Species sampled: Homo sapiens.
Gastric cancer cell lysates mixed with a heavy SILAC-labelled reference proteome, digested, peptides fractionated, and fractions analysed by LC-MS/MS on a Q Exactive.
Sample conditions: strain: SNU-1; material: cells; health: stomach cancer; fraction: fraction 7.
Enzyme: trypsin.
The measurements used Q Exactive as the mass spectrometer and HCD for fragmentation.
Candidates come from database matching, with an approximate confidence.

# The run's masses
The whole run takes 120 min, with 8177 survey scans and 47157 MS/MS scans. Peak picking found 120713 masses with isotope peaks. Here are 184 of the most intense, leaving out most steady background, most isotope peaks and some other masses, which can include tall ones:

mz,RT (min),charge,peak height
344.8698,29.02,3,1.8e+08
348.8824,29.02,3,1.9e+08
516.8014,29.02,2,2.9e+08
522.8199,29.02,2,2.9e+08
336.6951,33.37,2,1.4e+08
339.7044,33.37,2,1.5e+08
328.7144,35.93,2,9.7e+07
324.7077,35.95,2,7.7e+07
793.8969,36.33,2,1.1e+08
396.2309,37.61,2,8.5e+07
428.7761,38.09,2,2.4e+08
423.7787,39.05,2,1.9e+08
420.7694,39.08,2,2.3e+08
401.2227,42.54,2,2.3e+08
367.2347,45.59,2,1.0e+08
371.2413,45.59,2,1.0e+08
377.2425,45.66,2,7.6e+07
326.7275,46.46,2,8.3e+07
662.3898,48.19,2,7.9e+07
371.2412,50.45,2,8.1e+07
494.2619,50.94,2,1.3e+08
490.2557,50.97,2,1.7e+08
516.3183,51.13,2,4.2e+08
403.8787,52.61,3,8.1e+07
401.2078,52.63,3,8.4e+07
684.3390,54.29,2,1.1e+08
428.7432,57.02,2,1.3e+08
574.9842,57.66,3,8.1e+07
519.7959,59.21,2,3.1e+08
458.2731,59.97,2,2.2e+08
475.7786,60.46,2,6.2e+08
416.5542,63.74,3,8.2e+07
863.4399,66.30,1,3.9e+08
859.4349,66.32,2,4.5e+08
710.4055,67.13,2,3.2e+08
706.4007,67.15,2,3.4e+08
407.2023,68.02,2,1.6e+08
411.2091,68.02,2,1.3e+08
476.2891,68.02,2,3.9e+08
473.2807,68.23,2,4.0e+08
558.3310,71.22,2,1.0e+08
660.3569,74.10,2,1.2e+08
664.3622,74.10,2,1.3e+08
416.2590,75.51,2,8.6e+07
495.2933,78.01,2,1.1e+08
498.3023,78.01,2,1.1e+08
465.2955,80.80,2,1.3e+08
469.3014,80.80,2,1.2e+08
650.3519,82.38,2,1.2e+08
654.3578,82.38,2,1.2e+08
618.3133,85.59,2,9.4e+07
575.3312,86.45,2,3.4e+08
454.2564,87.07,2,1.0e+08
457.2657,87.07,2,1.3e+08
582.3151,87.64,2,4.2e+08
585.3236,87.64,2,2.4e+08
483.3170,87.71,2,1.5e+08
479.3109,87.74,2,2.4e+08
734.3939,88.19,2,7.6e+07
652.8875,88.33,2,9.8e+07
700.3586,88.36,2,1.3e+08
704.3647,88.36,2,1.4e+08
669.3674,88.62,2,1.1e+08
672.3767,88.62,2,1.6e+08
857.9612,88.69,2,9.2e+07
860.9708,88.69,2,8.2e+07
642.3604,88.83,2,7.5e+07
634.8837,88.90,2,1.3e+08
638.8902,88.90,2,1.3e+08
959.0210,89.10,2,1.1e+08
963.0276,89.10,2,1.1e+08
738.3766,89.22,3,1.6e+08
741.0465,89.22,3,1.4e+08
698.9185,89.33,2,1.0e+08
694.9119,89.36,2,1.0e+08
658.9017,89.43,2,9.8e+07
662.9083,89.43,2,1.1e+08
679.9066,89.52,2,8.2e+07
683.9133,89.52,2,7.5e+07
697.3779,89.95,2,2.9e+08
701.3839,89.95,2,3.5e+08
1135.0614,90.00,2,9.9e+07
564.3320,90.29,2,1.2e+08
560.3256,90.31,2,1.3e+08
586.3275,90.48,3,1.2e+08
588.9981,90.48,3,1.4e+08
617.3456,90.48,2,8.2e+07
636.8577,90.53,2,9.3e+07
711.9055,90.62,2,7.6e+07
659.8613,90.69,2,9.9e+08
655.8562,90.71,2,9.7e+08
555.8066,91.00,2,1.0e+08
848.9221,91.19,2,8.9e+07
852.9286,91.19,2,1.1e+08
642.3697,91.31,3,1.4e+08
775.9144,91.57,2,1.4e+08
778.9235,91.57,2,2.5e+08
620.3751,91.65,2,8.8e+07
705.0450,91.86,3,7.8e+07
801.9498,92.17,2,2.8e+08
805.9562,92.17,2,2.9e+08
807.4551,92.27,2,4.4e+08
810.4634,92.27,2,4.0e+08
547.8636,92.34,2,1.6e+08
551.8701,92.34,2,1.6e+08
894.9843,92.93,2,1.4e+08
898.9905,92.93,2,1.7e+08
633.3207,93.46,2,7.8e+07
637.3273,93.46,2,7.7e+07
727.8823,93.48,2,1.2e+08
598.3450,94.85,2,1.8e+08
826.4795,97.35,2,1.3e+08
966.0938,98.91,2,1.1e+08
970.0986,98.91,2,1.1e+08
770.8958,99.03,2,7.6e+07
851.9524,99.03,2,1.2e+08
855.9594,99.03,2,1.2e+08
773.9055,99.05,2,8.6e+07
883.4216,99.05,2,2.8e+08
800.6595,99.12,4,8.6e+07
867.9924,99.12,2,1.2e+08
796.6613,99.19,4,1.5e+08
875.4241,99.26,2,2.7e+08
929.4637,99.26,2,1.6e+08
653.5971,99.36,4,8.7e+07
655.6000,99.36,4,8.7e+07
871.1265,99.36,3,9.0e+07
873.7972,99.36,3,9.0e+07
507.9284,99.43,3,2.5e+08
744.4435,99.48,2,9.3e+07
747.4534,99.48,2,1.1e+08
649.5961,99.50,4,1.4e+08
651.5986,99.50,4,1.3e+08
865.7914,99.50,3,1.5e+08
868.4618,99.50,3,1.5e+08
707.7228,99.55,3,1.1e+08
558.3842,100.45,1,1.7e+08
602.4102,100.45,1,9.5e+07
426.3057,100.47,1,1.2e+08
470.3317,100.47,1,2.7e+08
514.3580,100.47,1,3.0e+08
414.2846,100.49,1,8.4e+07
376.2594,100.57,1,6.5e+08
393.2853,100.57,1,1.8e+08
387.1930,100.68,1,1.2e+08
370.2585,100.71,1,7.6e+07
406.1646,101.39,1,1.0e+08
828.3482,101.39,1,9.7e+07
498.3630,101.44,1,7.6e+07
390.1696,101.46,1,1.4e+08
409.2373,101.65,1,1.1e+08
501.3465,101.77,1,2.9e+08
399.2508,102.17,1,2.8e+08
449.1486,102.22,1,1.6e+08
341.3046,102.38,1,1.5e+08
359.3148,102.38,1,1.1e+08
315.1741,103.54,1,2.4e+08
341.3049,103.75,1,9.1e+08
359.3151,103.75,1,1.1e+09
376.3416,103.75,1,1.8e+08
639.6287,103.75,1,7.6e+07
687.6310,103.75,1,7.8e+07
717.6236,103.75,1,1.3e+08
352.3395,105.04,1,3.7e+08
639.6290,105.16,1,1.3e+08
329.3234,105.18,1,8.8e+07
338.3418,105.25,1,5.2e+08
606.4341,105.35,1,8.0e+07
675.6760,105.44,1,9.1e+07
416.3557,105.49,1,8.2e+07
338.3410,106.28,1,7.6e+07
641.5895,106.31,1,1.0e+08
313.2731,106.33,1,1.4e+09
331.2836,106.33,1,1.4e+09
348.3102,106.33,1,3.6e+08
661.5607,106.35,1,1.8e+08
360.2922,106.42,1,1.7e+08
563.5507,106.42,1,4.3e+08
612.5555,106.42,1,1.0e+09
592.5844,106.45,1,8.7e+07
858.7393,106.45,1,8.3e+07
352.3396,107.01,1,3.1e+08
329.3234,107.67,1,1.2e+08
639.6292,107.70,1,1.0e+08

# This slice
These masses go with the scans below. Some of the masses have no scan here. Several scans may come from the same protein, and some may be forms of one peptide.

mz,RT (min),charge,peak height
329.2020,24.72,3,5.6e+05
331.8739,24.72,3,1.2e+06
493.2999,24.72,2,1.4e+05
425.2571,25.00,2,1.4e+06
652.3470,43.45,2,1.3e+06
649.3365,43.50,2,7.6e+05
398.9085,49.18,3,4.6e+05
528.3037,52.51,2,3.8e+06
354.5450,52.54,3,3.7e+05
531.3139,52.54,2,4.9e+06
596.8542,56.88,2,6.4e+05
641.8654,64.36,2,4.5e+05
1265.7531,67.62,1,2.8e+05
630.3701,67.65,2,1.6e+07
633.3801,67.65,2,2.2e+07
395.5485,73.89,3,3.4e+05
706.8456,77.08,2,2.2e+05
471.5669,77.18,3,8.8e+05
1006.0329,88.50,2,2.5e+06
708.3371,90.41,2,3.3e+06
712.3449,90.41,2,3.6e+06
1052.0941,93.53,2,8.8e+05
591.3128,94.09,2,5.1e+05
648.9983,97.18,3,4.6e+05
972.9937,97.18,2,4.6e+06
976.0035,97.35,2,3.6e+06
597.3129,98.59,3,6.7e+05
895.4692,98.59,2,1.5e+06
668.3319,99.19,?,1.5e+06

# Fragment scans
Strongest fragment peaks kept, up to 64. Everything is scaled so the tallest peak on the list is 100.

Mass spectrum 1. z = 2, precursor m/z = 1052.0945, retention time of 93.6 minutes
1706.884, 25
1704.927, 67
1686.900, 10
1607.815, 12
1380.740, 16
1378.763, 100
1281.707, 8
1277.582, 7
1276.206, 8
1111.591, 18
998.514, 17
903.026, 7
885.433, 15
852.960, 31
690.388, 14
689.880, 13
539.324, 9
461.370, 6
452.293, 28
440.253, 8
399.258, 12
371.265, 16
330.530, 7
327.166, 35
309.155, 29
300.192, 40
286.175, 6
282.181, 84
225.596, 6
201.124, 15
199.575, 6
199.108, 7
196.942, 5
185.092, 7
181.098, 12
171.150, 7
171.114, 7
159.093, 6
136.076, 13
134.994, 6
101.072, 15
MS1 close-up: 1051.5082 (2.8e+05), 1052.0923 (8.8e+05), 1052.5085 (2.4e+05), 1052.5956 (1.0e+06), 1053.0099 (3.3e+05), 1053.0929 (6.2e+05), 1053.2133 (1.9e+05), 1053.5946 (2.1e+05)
Ions assigned:
452.293,y4
885.433,y9
998.514,y10
1111.591,y11
1281.707,y13
1378.763,y14
689.880,y14^2
1704.927,y17
852.960,y17^2
201.124,b2
300.192,b3
399.258,b4
1686.900,y17-18
282.181,b3-18
371.265,a4
171.114,int(GL)
181.098,int(PT-18)
199.108,int(PT)
286.175,int(SVV)
309.155,int(PTQ-18)
327.166,int(PTQ)
101.072,Q immonium
690.388,y14^2 isotope
Interpretation: ISVVPTQPGLLLSSSGDGTLR(+6)
How sure: 90%
Source protein: tRNA (guanine-N(7)-)-methyltransferase non-catalytic subunit WDR4 (WDR4, P57081)

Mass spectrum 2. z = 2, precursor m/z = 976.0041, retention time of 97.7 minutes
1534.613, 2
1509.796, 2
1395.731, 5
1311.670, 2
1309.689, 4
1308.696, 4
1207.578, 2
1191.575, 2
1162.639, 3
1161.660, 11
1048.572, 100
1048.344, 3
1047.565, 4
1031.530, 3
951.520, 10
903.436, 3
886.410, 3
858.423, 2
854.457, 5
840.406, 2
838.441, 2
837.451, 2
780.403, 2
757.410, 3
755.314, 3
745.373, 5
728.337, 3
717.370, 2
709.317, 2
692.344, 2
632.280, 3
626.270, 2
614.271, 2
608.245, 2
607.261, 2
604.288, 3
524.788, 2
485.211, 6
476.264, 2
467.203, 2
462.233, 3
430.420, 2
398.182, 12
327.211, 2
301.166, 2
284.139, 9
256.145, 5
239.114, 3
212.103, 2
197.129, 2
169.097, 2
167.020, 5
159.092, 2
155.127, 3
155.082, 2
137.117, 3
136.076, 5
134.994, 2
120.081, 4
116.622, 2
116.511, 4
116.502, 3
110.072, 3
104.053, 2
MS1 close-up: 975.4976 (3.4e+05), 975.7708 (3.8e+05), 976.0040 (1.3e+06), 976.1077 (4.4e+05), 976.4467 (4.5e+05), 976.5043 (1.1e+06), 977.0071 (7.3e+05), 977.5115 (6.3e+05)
Ions assigned:
757.410,y7
854.457,y8
951.520,y9
476.264,y9^2
1048.572,y10
524.788,y10^2
1161.660,y11
1395.731,y13
1509.796,y14
903.436,b8
837.451,y8-17
1031.530,y10-17
886.410,b8-17
155.082,int(PG)
169.097,int(AP)
256.145,int(PW-28)
284.139,int(PW)
398.182,int(PWN)
462.233,int(NSFL)
485.211,int(PWNS)
632.280,int(PWNSF)
104.053,M immonium
120.081,F immonium
159.092,W immonium
Interpretation: SAPWNSFLPPPPPMPGPR(+6)
How sure: 90%
Source protein: Survival motor neuron protein (SMN1, Q16637)

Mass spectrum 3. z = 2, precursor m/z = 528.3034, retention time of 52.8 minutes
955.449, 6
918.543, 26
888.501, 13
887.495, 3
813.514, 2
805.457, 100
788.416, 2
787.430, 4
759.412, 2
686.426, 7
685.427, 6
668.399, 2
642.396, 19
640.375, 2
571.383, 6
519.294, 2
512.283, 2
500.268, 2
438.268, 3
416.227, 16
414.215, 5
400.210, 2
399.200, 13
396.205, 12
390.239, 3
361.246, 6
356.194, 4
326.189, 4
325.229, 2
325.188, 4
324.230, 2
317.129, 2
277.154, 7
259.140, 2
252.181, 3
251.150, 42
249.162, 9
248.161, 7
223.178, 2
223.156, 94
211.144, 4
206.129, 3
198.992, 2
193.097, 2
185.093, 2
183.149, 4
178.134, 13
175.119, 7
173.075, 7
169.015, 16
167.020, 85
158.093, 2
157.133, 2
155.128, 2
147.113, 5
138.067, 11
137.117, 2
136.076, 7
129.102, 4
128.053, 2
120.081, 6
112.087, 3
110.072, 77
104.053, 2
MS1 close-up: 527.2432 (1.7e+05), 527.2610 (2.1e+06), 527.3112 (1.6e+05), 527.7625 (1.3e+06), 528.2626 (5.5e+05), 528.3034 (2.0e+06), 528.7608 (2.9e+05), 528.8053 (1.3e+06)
Ions assigned:
175.119,y1
416.227,y4
642.396,y6
805.457,y7
918.543,y8
251.150,b2
414.215,b3
158.093,y1-17
399.200,y4-17
512.283,y5-17
396.205,b3-18
223.156,a2
519.294,precursor-18^2
183.149,int(LP-28)
185.093,int(PS)
211.144,int(LP)
249.162,int(IY-28)
277.154,int(IY)
324.230,int(LLP)
390.239,int(IYL)
110.072,H immonium
112.087,R-17 immonium
136.076,Y immonium
Interpretation: HIYLLPSGR
How sure: 99%
Source protein: Aspartate aminotransferase, cytoplasmic (GOT1, P17174)

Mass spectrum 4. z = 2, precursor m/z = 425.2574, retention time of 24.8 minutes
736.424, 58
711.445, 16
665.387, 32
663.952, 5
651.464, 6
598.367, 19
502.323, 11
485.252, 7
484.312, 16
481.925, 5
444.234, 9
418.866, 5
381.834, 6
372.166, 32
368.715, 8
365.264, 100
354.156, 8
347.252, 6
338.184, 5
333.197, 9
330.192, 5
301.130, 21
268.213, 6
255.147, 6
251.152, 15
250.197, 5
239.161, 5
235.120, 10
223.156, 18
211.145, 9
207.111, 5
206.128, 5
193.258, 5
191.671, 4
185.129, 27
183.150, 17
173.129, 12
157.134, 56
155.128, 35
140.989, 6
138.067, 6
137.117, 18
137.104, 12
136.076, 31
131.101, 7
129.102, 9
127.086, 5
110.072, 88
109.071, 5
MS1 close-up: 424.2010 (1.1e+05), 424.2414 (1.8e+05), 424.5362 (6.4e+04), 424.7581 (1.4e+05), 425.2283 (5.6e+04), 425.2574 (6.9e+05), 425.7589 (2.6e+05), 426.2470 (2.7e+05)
Ions assigned:
155.128,y1
268.213,y2
365.264,y3
502.323,y4
665.387,y5
333.197,y5^2
736.424,y6
368.715,y6^2
185.129,b2
485.252,b4
137.117,y1-18
347.252,y3-18
484.312,y4-18
157.134,a2
183.150,int(PL-28)
211.145,int(PL)
235.120,int(HP)
301.130,int(YH)
372.166,int(AYH)
110.072,H immonium
136.076,Y immonium
Interpretation: LAYHPLK(+8)
How sure: 99%
Source protein: Protein Niban 2 (NIBAN2, Q96TA1)

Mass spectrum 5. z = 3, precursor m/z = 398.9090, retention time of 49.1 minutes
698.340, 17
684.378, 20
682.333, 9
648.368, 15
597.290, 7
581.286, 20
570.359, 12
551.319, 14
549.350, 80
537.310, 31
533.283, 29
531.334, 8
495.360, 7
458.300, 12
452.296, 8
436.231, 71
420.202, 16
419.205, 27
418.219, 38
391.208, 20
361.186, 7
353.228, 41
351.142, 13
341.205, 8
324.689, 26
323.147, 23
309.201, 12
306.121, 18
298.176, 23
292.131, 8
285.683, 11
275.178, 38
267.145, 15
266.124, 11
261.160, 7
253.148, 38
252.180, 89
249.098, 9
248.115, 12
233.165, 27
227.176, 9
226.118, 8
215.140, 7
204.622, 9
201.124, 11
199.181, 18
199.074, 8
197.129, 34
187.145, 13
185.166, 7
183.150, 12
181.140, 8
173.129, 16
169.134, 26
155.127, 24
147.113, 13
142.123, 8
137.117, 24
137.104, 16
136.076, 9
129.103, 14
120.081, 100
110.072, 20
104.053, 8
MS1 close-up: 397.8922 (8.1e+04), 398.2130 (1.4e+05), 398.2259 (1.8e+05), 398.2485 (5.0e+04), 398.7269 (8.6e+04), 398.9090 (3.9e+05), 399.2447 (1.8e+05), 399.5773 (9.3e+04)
Ions assigned:
155.127,y1
252.180,y2
353.228,y3
452.296,y4
549.350,y5
275.178,y5^2
266.124,b2
323.147,b3
436.231,b4
533.283,b5
267.145,b5^2
137.117,y1-18
531.334,y5-18
248.115,b2-18
249.098,b2-17
306.121,b3-17
418.219,b4-18
419.205,b4-17
169.134,int(PV-28)
173.129,int(VT-28)
197.129,int(PV)
201.124,int(VT)
298.176,int(PVT)
110.072,H immonium
Interpretation: QHGIPIPVTPK(+8)
How sure: 99%
Source protein: Argininosuccinate synthase (ASS1, P00966)

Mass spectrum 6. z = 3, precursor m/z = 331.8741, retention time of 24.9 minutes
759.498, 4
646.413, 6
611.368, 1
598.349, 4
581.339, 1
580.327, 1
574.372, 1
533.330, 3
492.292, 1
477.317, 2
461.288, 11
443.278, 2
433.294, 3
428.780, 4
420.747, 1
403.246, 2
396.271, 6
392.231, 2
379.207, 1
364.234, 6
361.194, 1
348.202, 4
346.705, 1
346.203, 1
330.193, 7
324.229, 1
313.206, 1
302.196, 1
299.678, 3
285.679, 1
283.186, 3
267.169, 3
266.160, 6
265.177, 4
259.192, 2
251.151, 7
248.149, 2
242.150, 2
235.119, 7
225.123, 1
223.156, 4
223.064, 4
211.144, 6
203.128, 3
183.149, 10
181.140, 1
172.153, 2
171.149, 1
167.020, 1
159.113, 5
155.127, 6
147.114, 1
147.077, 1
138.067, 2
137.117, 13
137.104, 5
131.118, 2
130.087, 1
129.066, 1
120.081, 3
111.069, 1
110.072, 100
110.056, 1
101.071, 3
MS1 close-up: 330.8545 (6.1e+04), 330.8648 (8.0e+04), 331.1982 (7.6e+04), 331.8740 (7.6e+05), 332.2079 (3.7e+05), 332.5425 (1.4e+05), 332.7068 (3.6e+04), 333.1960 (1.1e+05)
Ions assigned:
155.127,y1
283.186,y2
396.271,y3
533.330,y4
267.169,y4^2
646.413,y5
759.498,y6
428.780,y7^2
235.119,b2
348.202,b3
461.288,b4
598.349,b5
299.678,b5^2
137.117,y1-18
265.177,y2-18
266.160,y2-17
330.193,b3-18
443.278,b4-18
433.294,a4
183.149,int(PL-28)
211.144,int(PL)
223.156,int(LH-28)
242.150,int(IQ)
251.151,int(LH)
324.229,int(PLL)
364.234,int(LLH)
379.207,int(HIQ)
477.317,int(LLHI)
492.292,int(LHIQ)
574.372,int(PLLHI)
101.071,Q immonium
110.072,H immonium
Interpretation: HPLLHIQK(+8)
How sure: 99%
Source protein: Endoplasmic reticulum resident protein 44 (ERP44, Q9BS26)

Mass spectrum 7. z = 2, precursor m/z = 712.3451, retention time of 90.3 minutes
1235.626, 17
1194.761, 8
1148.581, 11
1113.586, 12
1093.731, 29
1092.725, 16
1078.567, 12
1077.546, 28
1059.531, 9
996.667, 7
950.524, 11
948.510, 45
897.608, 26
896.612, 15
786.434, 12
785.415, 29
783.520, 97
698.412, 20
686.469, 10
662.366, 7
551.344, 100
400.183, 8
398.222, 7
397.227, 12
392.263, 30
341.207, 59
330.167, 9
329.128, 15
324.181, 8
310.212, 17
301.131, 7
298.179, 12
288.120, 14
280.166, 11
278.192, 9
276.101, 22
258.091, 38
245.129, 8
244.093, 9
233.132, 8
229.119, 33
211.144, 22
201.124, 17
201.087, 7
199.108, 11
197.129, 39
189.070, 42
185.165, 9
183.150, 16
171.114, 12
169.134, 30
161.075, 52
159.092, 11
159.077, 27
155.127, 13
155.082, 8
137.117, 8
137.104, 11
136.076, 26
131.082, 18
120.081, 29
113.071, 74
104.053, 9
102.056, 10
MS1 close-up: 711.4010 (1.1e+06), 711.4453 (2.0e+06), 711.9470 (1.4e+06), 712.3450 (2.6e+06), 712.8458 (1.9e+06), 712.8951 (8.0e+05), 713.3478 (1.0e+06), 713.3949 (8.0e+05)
Ions assigned:
155.127,y1
341.207,y2
551.344,y4
698.412,y5
948.510,y7
1077.546,y8
1148.581,y9
1235.626,y10
189.070,b2
276.101,b3
137.117,y1-18
324.181,y2-17
258.091,b3-18
329.128,b4-18
161.075,a2
131.082,int(SA-28)
159.077,int(SA)
183.150,int(PI-28)
201.087,int(AE)
211.144,int(PI)
245.129,int(FP)
288.120,int(SAE)
397.227,int(PIW)
102.056,E immonium
104.053,M immonium
120.081,F immonium
136.076,Y immonium
159.092,W immonium
Interpretation: GMSAEYSFPIWK(+8)
How sure: 99%
Source protein: Sorting and assembly machinery component 50 homolog (SAMM50, Q9Y512)

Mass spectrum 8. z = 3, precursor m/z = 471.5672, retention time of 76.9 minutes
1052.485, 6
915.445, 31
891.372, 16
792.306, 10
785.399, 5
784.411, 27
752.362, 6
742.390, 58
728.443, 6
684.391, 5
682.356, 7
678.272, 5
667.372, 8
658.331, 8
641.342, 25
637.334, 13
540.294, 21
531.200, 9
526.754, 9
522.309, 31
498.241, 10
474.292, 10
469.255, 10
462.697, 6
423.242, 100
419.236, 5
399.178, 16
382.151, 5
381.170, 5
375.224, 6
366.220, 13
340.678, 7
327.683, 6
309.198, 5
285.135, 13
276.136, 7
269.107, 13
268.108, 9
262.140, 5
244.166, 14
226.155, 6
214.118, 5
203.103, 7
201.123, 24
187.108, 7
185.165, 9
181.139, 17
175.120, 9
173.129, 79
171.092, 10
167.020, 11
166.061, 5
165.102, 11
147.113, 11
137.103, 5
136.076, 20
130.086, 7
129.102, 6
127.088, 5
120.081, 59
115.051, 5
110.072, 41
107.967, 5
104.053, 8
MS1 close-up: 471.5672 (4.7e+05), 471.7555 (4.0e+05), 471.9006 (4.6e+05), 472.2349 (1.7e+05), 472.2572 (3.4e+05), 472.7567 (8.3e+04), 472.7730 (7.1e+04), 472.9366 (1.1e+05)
Ions assigned:
181.139,y1
309.198,y2
366.220,y3
423.242,y4
522.309,y5
637.334,y6
784.411,y7
915.445,y8
1052.485,y9
526.754,y9^2
214.118,b2
498.241,b4
891.372,b7
115.051,int(GG)
269.107,int(HM)
285.135,int(FH)
399.178,int(NFH)
531.200,int(HMFD)
104.053,M immonium
110.072,H immonium
120.081,F immonium
Interpretation: VNFHMFDVGGQR(+6)
How sure: 99%
Source protein: Guanine nucleotide-binding protein G(s) subunit alpha isoforms short (GNAS, P63092) (or a close relative)

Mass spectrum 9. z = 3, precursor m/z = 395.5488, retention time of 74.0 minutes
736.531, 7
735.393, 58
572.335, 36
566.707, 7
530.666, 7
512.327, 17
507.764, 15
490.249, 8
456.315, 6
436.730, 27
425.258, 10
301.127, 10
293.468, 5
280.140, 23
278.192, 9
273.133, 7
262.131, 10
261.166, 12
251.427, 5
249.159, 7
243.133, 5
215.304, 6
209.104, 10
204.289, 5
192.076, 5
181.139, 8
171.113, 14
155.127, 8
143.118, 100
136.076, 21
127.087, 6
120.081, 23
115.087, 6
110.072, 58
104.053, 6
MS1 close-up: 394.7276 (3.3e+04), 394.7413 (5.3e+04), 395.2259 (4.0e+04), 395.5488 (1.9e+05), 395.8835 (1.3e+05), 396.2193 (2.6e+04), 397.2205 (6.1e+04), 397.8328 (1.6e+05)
Ions assigned:
181.139,y1
278.192,y2
425.258,y3
572.335,y4
735.393,y5
436.730,y6^2
507.764,y8^2
171.113,b2
261.166,y2-17
143.118,a2
209.104,int(AH)
280.140,int(AAH)
110.072,H immonium
120.081,F immonium
136.076,Y immonium
Interpretation: GLAAHYFFPR(+6)
How sure: 99%
Source protein: AP-3 complex subunit beta-1 (AP3B1, O00203)

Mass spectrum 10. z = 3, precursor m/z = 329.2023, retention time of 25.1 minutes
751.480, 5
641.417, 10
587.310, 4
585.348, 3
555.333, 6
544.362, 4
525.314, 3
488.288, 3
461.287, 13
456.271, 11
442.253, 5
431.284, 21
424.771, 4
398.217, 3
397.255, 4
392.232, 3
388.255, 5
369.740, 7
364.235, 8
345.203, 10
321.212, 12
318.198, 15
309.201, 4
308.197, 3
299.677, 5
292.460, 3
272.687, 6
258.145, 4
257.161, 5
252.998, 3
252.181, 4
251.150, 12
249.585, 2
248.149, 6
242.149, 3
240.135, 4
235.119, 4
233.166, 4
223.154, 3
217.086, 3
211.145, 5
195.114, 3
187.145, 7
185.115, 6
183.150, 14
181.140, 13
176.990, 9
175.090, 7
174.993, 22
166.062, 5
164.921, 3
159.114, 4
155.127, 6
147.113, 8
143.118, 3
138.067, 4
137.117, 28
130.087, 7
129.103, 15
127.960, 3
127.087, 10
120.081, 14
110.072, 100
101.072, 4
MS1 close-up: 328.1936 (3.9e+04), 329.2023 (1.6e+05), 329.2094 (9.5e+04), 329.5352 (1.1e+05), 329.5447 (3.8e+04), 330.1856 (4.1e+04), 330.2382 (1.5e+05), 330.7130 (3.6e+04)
Compared with scan 6, this peptide measures about 8.02 Da lighter. Shared peaks include scan 6's b2, b4 and b5^2. Shifted by that mass, divided by the ion's charge: scan 6's y1 to 147.113, y3 to 388.255, y4 to 525.314, y6 to 751.480, y7^2 to 424.771.
Ions assigned:
147.113,y1
388.255,y3
525.314,y4
751.480,y6
424.771,y7^2
235.119,b2
461.287,b4
299.677,b5^2
129.103,y1-18
130.087,y1-17
257.161,y2-18
258.145,y2-17
364.235,int(LLH)
101.072,Q immonium
110.072,H immonium
Interpretation: HPLLHIQK
How sure: 95%
Source protein: Endoplasmic reticulum resident protein 44 (ERP44, Q9BS26)

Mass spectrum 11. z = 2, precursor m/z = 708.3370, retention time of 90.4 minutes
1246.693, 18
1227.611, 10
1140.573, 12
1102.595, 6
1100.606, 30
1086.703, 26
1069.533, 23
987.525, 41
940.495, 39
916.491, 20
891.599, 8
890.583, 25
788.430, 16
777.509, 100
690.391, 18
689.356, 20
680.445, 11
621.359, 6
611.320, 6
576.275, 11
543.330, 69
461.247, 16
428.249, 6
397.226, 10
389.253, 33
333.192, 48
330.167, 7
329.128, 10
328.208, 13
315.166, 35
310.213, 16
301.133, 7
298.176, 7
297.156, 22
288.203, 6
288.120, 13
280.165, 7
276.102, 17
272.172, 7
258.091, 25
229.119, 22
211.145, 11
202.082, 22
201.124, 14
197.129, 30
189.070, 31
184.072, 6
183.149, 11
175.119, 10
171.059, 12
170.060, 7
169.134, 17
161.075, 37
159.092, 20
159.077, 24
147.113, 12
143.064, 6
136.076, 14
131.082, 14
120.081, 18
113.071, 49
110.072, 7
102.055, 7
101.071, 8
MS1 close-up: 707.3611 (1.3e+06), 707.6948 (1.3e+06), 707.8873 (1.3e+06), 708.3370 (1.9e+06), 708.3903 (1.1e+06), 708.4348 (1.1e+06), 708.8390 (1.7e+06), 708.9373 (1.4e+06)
Against scan 7, this peptide measures about 8.02 Da lighter. Shared peaks include scan 7's b2 and b3. Shifted by that mass: scan 7's y1 to 147.113, y2 to 333.192, y4 to 543.330, y7 to 940.495, y8 to 1069.533.
Ions assigned:
147.113,y1
333.192,y2
543.330,y4
940.495,y7
1069.533,y8
1140.573,y9
1227.611,y10
189.070,b2
276.102,b3
171.059,b2-18
258.091,b3-18
329.128,b4-18
161.075,a2
288.120,int(SAE)
397.226,int(PIW)
102.055,E immonium
120.081,F immonium
136.076,Y immonium
159.092,W immonium
Interpretation: GMSAEYSFPIWK
How sure: 99%
Source protein: Sorting and assembly machinery component 50 homolog (SAMM50, Q9Y512)

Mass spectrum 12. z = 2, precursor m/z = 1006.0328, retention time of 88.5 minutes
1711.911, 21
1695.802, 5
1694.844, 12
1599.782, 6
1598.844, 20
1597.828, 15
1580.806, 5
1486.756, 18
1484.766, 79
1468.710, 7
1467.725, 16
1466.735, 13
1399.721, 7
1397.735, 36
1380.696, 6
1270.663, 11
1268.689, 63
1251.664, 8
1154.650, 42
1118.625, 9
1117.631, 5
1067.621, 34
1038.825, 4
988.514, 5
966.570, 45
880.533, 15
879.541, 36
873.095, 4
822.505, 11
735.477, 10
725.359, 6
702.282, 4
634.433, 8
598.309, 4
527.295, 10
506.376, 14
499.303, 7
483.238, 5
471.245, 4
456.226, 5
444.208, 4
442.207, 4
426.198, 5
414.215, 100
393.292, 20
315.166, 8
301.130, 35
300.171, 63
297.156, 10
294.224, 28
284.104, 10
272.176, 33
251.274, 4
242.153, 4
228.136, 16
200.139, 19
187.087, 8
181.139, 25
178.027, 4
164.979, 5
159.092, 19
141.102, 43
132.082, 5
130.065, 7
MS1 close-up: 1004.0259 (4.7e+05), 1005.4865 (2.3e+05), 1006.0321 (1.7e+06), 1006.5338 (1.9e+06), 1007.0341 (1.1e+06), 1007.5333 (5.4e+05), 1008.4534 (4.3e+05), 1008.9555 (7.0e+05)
Ions assigned:
181.139,y1
294.224,y2
393.292,y3
506.376,y4
634.433,y5
735.477,y6
879.541,y8
966.570,y9
1067.621,y10
1154.650,y11
1268.689,y12
1397.735,y13
1484.766,y14
1711.911,y16
300.171,b2
414.215,b3
527.295,b4
1251.664,y12-17
1380.696,y13-17
725.359,b6-18
272.176,a2
499.303,a4
200.139,int(NL-28)
228.136,int(NL)
242.153,int(QL)
297.156,int(NLS-18)
301.130,int(WN)
315.166,int(NLS)
444.208,int(NLSE)
159.092,W immonium
Interpretation: IWNLSENSTSGSTQLVLR(+6)
How sure: 99%
Source protein: F-box-like/WD repeat-containing protein TBL1XR1 (TBL1XR1, Q9BZK7)

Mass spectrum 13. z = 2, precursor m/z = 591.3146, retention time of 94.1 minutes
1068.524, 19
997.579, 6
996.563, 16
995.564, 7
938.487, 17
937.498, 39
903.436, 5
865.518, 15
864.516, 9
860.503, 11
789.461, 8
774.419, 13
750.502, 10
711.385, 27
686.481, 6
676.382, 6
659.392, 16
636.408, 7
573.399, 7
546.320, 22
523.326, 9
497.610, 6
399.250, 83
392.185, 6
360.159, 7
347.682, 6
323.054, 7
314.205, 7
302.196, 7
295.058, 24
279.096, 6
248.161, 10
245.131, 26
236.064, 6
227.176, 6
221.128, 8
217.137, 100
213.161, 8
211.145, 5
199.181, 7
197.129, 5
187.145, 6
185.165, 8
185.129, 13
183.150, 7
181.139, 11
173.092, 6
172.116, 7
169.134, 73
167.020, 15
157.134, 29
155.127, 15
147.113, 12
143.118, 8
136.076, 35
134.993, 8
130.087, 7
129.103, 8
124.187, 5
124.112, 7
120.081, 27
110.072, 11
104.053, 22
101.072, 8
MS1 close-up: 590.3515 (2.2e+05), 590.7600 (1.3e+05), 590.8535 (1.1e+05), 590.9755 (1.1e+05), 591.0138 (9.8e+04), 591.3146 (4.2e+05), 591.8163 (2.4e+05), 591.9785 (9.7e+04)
Ions assigned:
155.127,y1
302.196,y2
399.250,y3
546.320,y4
659.392,y5
774.419,y6
937.498,y7
1068.524,y8
245.131,b2
217.137,a2
279.096,int(YD)
392.185,int(YDI)
104.053,M immonium
120.081,F immonium
136.076,Y immonium
Interpretation: IMYDIFPFK(+8)
How sure: 99%
Source protein: Integrator complex subunit 13 (INTS13, Q9NVM9)

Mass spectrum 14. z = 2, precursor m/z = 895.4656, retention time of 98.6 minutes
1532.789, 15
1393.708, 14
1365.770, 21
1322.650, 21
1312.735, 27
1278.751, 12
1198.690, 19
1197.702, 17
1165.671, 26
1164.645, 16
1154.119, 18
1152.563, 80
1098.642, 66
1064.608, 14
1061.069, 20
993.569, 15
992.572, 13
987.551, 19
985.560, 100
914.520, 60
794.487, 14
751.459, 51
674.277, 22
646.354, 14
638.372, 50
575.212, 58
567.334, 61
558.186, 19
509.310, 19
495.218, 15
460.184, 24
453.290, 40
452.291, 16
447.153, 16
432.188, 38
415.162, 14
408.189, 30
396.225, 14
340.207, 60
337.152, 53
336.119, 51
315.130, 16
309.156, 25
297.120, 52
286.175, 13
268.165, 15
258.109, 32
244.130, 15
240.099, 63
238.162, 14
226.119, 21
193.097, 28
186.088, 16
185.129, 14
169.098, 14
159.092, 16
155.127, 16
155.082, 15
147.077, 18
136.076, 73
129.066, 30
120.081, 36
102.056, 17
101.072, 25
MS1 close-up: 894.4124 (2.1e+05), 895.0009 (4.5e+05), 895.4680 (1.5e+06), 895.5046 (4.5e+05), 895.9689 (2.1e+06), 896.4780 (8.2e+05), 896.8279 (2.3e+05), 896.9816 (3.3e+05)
Ions assigned:
155.127,y1
340.207,y3
453.290,y4
567.334,y5
638.372,y6
751.459,y7
914.520,y8
985.560,y9
1098.642,y10
1197.702,y11
1312.735,y12
258.109,b2
315.130,b3
1152.563,b10
240.099,b2-18
297.120,b3-18
460.184,b4-18
575.212,b5-18
674.277,b6-18
102.056,a1
185.129,int(IA)
186.088,int(QG)
336.119,int(GYD)
101.072,Q immonium
136.076,Y immonium
Interpretation: EQGYDVIAYLANIGQK(+8)
How sure: 99%
Source protein: Argininosuccinate synthase (ASS1, P00966)

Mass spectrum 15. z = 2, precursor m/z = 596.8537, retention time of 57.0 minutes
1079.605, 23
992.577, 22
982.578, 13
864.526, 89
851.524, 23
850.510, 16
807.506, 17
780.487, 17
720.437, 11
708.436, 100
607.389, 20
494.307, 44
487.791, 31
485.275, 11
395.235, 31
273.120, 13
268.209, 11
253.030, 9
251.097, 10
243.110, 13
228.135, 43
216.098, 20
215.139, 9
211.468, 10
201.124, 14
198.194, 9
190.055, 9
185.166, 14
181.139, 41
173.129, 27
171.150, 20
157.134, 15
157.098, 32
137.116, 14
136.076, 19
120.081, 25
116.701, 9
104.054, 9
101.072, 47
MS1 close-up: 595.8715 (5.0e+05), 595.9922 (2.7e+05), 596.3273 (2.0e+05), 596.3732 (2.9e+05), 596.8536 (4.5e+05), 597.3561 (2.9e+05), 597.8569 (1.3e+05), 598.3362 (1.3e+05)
Ions assigned:
181.139,y1
395.235,y3
494.307,y4
607.389,y5
708.436,y6
807.506,y7
864.526,y8
992.577,y9
201.124,b2
485.275,b5
487.791,y9-18^2
173.129,a2
157.098,int(GV)
215.139,int(TL)
216.098,int(SQ)
273.120,int(SQG)
101.072,Q immonium
Interpretation: LSQGVTLVVDR(+6)
How sure: 99%
Source protein: Thymidylate kinase (DTYMK, P23919)

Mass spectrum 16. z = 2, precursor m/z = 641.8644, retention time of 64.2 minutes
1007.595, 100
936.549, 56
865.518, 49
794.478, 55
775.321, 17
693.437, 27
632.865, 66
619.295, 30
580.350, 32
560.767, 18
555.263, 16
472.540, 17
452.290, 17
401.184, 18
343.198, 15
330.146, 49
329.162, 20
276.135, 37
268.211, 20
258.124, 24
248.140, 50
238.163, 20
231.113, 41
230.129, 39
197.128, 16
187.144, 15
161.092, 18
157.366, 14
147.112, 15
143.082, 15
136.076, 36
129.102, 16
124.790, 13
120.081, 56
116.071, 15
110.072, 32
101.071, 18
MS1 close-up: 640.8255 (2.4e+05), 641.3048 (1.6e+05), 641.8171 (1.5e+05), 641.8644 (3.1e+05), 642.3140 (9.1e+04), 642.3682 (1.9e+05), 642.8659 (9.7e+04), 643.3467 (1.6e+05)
Ions assigned:
238.163,y2
452.290,y4
580.350,y5
693.437,y6
794.478,y7
865.518,y8
936.549,y9
1007.595,y10
276.135,b2
258.124,b2-18
329.162,b3-18
330.146,b3-17
401.184,b4-17
101.071,a1
248.140,a2
632.865,precursor-18^2
143.082,int(AA)
343.198,int(TIQ)
120.081,F immonium
Interpretation: QFAAATIQTIGR(+6)
How sure: 99%
Source protein: AP-3 complex subunit beta-1 (AP3B1, O00203)

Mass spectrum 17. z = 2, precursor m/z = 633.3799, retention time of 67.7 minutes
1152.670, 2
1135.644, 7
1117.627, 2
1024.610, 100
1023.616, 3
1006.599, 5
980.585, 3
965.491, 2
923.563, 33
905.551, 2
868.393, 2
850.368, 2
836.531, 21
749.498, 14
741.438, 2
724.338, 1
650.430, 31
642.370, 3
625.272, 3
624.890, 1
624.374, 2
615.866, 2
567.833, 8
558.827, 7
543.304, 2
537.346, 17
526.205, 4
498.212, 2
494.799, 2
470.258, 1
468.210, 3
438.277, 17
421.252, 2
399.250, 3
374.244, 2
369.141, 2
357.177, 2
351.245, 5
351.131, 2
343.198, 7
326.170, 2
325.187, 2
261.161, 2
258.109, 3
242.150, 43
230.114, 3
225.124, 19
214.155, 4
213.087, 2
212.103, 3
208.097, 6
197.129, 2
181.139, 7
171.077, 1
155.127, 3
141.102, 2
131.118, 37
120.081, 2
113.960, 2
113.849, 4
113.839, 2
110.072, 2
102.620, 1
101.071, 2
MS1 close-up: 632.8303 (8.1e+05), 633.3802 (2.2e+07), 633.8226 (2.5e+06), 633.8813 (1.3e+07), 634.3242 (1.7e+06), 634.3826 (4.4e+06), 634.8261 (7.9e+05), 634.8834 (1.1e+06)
Ions assigned:
181.139,y1
351.245,y3
438.277,y4
537.346,y5
650.430,y6
749.498,y7
836.531,y8
923.563,y9
1024.610,y10
1152.670,y11
242.150,b2
343.198,b3
421.252,y4-17
905.551,y9-18
1006.599,y10-18
1135.644,y11-17
567.833,y11-18^2
225.124,b2-17
325.187,b3-18
326.170,b3-17
214.155,a2
624.374,precursor-18^2
212.103,int(QT-18)
230.114,int(QT)
101.071,Q immonium
Interpretation: LQTSSVLVSGLR(+6)
How sure: 99%
Source protein: Ubiquitin-like modifier-activating enzyme 1 (UBA1, P22314)

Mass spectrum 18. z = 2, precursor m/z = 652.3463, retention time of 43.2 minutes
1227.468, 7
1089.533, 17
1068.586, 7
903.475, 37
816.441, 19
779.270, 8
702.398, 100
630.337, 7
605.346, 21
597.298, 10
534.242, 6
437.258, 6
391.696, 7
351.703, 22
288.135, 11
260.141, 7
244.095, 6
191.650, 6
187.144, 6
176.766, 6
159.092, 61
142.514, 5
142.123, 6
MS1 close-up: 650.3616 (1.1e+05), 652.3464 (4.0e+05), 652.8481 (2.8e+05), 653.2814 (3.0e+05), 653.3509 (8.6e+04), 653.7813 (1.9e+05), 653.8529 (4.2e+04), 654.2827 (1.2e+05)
Ions assigned:
437.258,y4
605.346,y6
702.398,y7
351.703,y7^2
816.441,y8
903.475,y9
187.144,a2
260.141,int(TW-28)
288.135,int(TW)
159.092,W immonium
Interpretation: ITWSNPPAQGAR(+6)
How sure: 99%
Source protein: Aspartate aminotransferase, cytoplasmic (GOT1, P17174)

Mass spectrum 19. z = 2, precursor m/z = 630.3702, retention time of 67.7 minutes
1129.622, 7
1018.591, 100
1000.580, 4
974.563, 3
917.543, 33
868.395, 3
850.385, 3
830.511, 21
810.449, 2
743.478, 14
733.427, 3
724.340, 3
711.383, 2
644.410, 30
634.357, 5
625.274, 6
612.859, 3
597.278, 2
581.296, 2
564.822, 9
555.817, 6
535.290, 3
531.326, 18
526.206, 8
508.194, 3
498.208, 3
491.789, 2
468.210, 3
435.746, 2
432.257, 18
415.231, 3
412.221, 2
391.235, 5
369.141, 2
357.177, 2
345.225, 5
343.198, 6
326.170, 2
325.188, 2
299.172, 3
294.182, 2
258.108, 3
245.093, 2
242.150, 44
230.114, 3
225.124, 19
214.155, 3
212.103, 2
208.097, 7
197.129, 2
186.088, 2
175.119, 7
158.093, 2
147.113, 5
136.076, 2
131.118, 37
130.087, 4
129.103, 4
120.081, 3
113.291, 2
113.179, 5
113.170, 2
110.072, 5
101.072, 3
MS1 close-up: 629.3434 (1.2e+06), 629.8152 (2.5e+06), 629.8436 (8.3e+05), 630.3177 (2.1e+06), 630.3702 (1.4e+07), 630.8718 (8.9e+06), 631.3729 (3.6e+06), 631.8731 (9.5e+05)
Compared with scan 17, this peptide measures about 6.02 Da lighter. Recurring here: scan 17's b2 and b3. Shifted by that mass: that scan's y1 to 175.119, y3 to 345.225, y4 to 432.257, y5 to 531.326, y6 to 644.410.
Ions assigned:
175.119,y1
345.225,y3
432.257,y4
531.326,y5
644.410,y6
743.478,y7
830.511,y8
917.543,y9
1018.591,y10
242.150,b2
343.198,b3
158.093,y1-17
415.231,y4-17
1000.580,y10-18
1129.622,y11-17
564.822,y11-18^2
225.124,b2-17
325.188,b3-18
326.170,b3-17
412.221,b4-18
214.155,a2
212.103,int(QT-18)
230.114,int(QT)
101.072,Q immonium
Interpretation: LQTSSVLVSGLR
How sure: 99%
Source protein: Ubiquitin-like modifier-activating enzyme 1 (UBA1, P22314)

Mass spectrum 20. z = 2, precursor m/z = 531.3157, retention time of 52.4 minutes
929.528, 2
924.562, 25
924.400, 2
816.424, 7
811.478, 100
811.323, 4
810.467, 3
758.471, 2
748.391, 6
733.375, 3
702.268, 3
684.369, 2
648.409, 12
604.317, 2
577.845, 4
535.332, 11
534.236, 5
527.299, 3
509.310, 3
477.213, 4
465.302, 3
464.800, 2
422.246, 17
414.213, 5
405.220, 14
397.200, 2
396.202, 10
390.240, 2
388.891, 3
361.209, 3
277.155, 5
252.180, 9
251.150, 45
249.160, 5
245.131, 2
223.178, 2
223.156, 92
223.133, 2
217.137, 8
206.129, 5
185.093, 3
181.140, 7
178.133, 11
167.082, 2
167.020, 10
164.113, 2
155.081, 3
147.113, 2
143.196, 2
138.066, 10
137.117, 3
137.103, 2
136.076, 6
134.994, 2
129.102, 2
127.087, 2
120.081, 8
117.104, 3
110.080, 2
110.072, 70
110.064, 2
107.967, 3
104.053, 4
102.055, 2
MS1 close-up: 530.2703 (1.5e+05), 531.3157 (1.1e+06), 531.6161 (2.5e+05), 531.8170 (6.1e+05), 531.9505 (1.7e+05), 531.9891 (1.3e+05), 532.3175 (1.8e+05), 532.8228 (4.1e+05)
Against scan 3, this peptide measures about 6.02 Da heavier. Shared peaks include that scan's b2 and b3. Shifted by that mass: that scan's y1 to 181.140, y4 to 422.246, y6 to 648.409, y7 to 811.478, y8 to 924.562.
Ions assigned:
181.140,y1
422.246,y4
535.332,y5
648.409,y6
811.478,y7
924.562,y8
251.150,b2
414.213,b3
527.299,b4
164.113,y1-17
405.220,y4-17
396.202,b3-18
223.156,a2
167.082,int(PS-18)
185.093,int(PS)
249.160,int(IY-28)
277.155,int(IY)
390.240,int(IYL)
110.072,H immonium
136.076,Y immonium
Interpretation: HIYLLPSGR(+6)
How sure: 99%
Source protein: Aspartate aminotransferase, cytoplasmic (GOT1, P17174)

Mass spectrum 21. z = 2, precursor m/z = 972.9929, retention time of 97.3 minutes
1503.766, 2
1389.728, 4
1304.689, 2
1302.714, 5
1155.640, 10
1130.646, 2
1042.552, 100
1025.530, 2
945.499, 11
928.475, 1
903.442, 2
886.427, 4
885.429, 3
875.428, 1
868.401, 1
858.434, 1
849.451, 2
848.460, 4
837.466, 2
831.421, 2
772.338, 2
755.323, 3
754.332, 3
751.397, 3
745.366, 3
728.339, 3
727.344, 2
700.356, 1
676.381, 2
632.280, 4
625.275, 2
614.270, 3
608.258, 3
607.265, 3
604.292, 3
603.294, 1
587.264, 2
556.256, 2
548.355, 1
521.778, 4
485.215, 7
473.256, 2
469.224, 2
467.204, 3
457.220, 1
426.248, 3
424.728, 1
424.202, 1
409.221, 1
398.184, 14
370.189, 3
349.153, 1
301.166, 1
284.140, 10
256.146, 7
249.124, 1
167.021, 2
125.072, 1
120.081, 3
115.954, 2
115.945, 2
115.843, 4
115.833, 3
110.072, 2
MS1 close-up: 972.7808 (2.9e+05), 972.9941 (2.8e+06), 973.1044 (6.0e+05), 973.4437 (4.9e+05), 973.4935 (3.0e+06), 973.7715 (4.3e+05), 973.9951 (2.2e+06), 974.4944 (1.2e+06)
Against scan 2, this peptide measures about 6.02 Da lighter. Recurring here: that scan's b8. Moved by the same mass, divided by the ion's charge: scan 2's y7 to 751.397, y9 to 945.499, y9^2 to 473.256, y10 to 1042.552, y10^2 to 521.778.
Ions assigned:
426.248,y4
751.397,y7
848.460,y8
945.499,y9
473.256,y9^2
1042.552,y10
521.778,y10^2
1155.640,y11
1302.714,y12
1389.728,y13
1503.766,y14
556.256,b5
903.442,b8
409.221,y4-17
831.421,y8-17
928.475,y9-17
1025.530,y10-17
424.202,b4-18
625.275,b6-18
772.338,b7-18
885.429,b8-18
886.427,b8-17
256.146,int(PW-28)
284.140,int(PW)
349.153,int(NSF)
398.184,int(PWN)
469.224,int(APWN)
485.215,int(PWNS)
745.366,int(PWNSFL)
120.081,F immonium
Interpretation: SAPWNSFLPPPPPMPGPR
How sure: 99%
Source protein: Survival motor neuron protein (SMN1, Q16637)

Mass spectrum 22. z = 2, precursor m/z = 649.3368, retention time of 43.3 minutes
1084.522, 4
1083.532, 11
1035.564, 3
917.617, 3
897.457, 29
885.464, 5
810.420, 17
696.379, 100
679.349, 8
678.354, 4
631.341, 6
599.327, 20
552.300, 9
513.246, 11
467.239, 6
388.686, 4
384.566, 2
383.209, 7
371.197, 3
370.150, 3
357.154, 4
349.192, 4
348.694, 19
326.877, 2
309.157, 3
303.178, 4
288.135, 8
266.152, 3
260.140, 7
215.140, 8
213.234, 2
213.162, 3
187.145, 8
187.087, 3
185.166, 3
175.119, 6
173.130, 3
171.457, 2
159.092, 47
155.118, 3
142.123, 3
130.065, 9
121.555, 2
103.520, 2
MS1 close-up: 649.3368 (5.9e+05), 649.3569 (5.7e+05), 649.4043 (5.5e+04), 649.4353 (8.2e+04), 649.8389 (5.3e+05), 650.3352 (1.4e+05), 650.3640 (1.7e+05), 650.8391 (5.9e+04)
Against scan 18, this peptide measures about 6.02 Da lighter. Moved by the same mass, divided by the ion's charge: that scan's y6 to 599.327, y7 to 696.379, y7^2 to 348.694, y8 to 810.420, y9 to 897.457.
Ions assigned:
175.119,y1
303.178,y3
599.327,y6
696.379,y7
348.694,y7^2
810.420,y8
897.457,y9
1083.532,y10
215.140,b2
679.349,y7-17
383.209,b3-18
187.145,a2
260.140,int(TW-28)
266.152,int(PPA)
288.135,int(TW)
309.157,int(NPP)
159.092,W immonium
Interpretation: ITWSNPPAQGAR
How sure: 99%
Source protein: Aspartate aminotransferase, cytoplasmic (GOT1, P17174)

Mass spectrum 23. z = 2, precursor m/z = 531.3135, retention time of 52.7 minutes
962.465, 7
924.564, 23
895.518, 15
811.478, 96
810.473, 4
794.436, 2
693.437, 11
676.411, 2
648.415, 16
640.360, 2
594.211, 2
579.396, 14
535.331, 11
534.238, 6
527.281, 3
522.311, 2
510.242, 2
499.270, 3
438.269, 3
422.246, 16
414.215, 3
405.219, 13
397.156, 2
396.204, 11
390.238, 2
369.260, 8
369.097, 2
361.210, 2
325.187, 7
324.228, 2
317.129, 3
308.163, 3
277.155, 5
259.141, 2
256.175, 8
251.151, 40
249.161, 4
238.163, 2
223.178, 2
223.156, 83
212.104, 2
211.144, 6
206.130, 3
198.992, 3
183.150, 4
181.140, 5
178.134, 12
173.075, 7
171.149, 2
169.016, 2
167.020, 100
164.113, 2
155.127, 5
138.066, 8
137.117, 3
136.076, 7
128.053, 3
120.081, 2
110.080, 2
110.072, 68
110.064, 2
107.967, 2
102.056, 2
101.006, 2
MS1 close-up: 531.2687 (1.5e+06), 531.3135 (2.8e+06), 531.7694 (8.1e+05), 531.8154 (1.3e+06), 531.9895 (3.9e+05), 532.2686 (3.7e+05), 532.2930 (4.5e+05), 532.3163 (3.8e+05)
The same precursor as scan 20 and at about the same time. The peaks in common include scan 20's b2, b3, y1, y4, y5, y6, y7 and y8.
Ions assigned:
181.140,y1
238.163,y2
422.246,y4
535.331,y5
648.415,y6
811.478,y7
924.564,y8
251.151,b2
414.215,b3
164.113,y1-17
308.163,y3-17
405.219,y4-17
396.204,b3-18
223.156,a2
522.311,precursor-18^2
183.150,int(LP-28)
211.144,int(LP)
249.161,int(IY-28)
277.155,int(IY)
324.228,int(LLP)
390.238,int(IYL)
110.072,H immonium
136.076,Y immonium
Interpretation: HIYLLPSGR(+6)
How sure: 99%
Source protein: Aspartate aminotransferase, cytoplasmic (GOT1, P17174)

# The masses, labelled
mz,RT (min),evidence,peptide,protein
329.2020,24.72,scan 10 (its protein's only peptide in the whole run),HPLLHIQK,ERP44 (rests on one peptide)
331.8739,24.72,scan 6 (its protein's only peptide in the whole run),HPLLHIQK(+8),ERP44 (rests on one peptide)
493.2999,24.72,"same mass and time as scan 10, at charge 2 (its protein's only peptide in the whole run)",HPLLHIQK,ERP44 (rests on one peptide)
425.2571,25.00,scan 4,LAYHPLK(+8),NIBAN2
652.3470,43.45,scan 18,ITWSNPPAQGAR(+6),GOT1
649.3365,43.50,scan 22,ITWSNPPAQGAR,GOT1
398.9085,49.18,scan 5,QHGIPIPVTPK(+8),ASS1
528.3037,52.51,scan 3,HIYLLPSGR,GOT1
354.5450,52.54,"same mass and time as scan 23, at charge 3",HIYLLPSGR(+6),GOT1
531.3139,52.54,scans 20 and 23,HIYLLPSGR(+6),GOT1
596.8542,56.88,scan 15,LSQGVTLVVDR(+6),DTYMK
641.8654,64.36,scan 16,QFAAATIQTIGR(+6),AP3B1
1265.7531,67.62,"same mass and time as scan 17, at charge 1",LQTSSVLVSGLR(+6),UBA1
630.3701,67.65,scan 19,LQTSSVLVSGLR,UBA1
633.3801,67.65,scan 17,LQTSSVLVSGLR(+6),UBA1
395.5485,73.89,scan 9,GLAAHYFFPR(+6),AP3B1
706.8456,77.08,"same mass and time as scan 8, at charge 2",VNFHMFDVGGQR(+6),GNAS (or a close relative)
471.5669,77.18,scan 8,VNFHMFDVGGQR(+6),GNAS (or a close relative)
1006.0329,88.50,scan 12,IWNLSENSTSGSTQLVLR(+6),TBL1XR1
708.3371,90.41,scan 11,GMSAEYSFPIWK,SAMM50
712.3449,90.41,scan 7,GMSAEYSFPIWK(+8),SAMM50
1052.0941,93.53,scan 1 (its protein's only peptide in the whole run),ISVVPTQPGLLLSSSGDGTLR(+6),WDR4 (rests on one peptide)
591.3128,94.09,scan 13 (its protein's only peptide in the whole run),IMYDIFPFK(+8),INTS13 (rests on one peptide)
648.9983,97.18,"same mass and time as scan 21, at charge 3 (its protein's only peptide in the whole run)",SAPWNSFLPPPPPMPGPR,SMN1 (rests on one peptide)
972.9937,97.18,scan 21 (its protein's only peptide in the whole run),SAPWNSFLPPPPPMPGPR,SMN1 (rests on one peptide)
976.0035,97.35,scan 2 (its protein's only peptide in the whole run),SAPWNSFLPPPPPMPGPR(+6),SMN1 (rests on one peptide)
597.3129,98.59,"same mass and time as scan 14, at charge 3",EQGYDVIAYLANIGQK(+8),ASS1
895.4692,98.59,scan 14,EQGYDVIAYLANIGQK(+8),ASS1
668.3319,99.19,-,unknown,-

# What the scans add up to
- Scans 3, 18, 20, 22 and 23: 2 peptides of Aspartate aminotransferase, cytoplasmic (GOT1, P17174). These scans cover residues 294-305 and 379-387 of its 413 residues.
- Scans 5 and 14: 2 peptides of Argininosuccinate synthase (ASS1, P00966). These scans cover residues 26-41 and 166-176 of its 412 residues.
- Scans 9 and 16: 2 peptides of AP-3 complex subunit beta-1 (AP3B1, O00203). These scans cover residues 419-430 and 881-890 of its 1094 residues.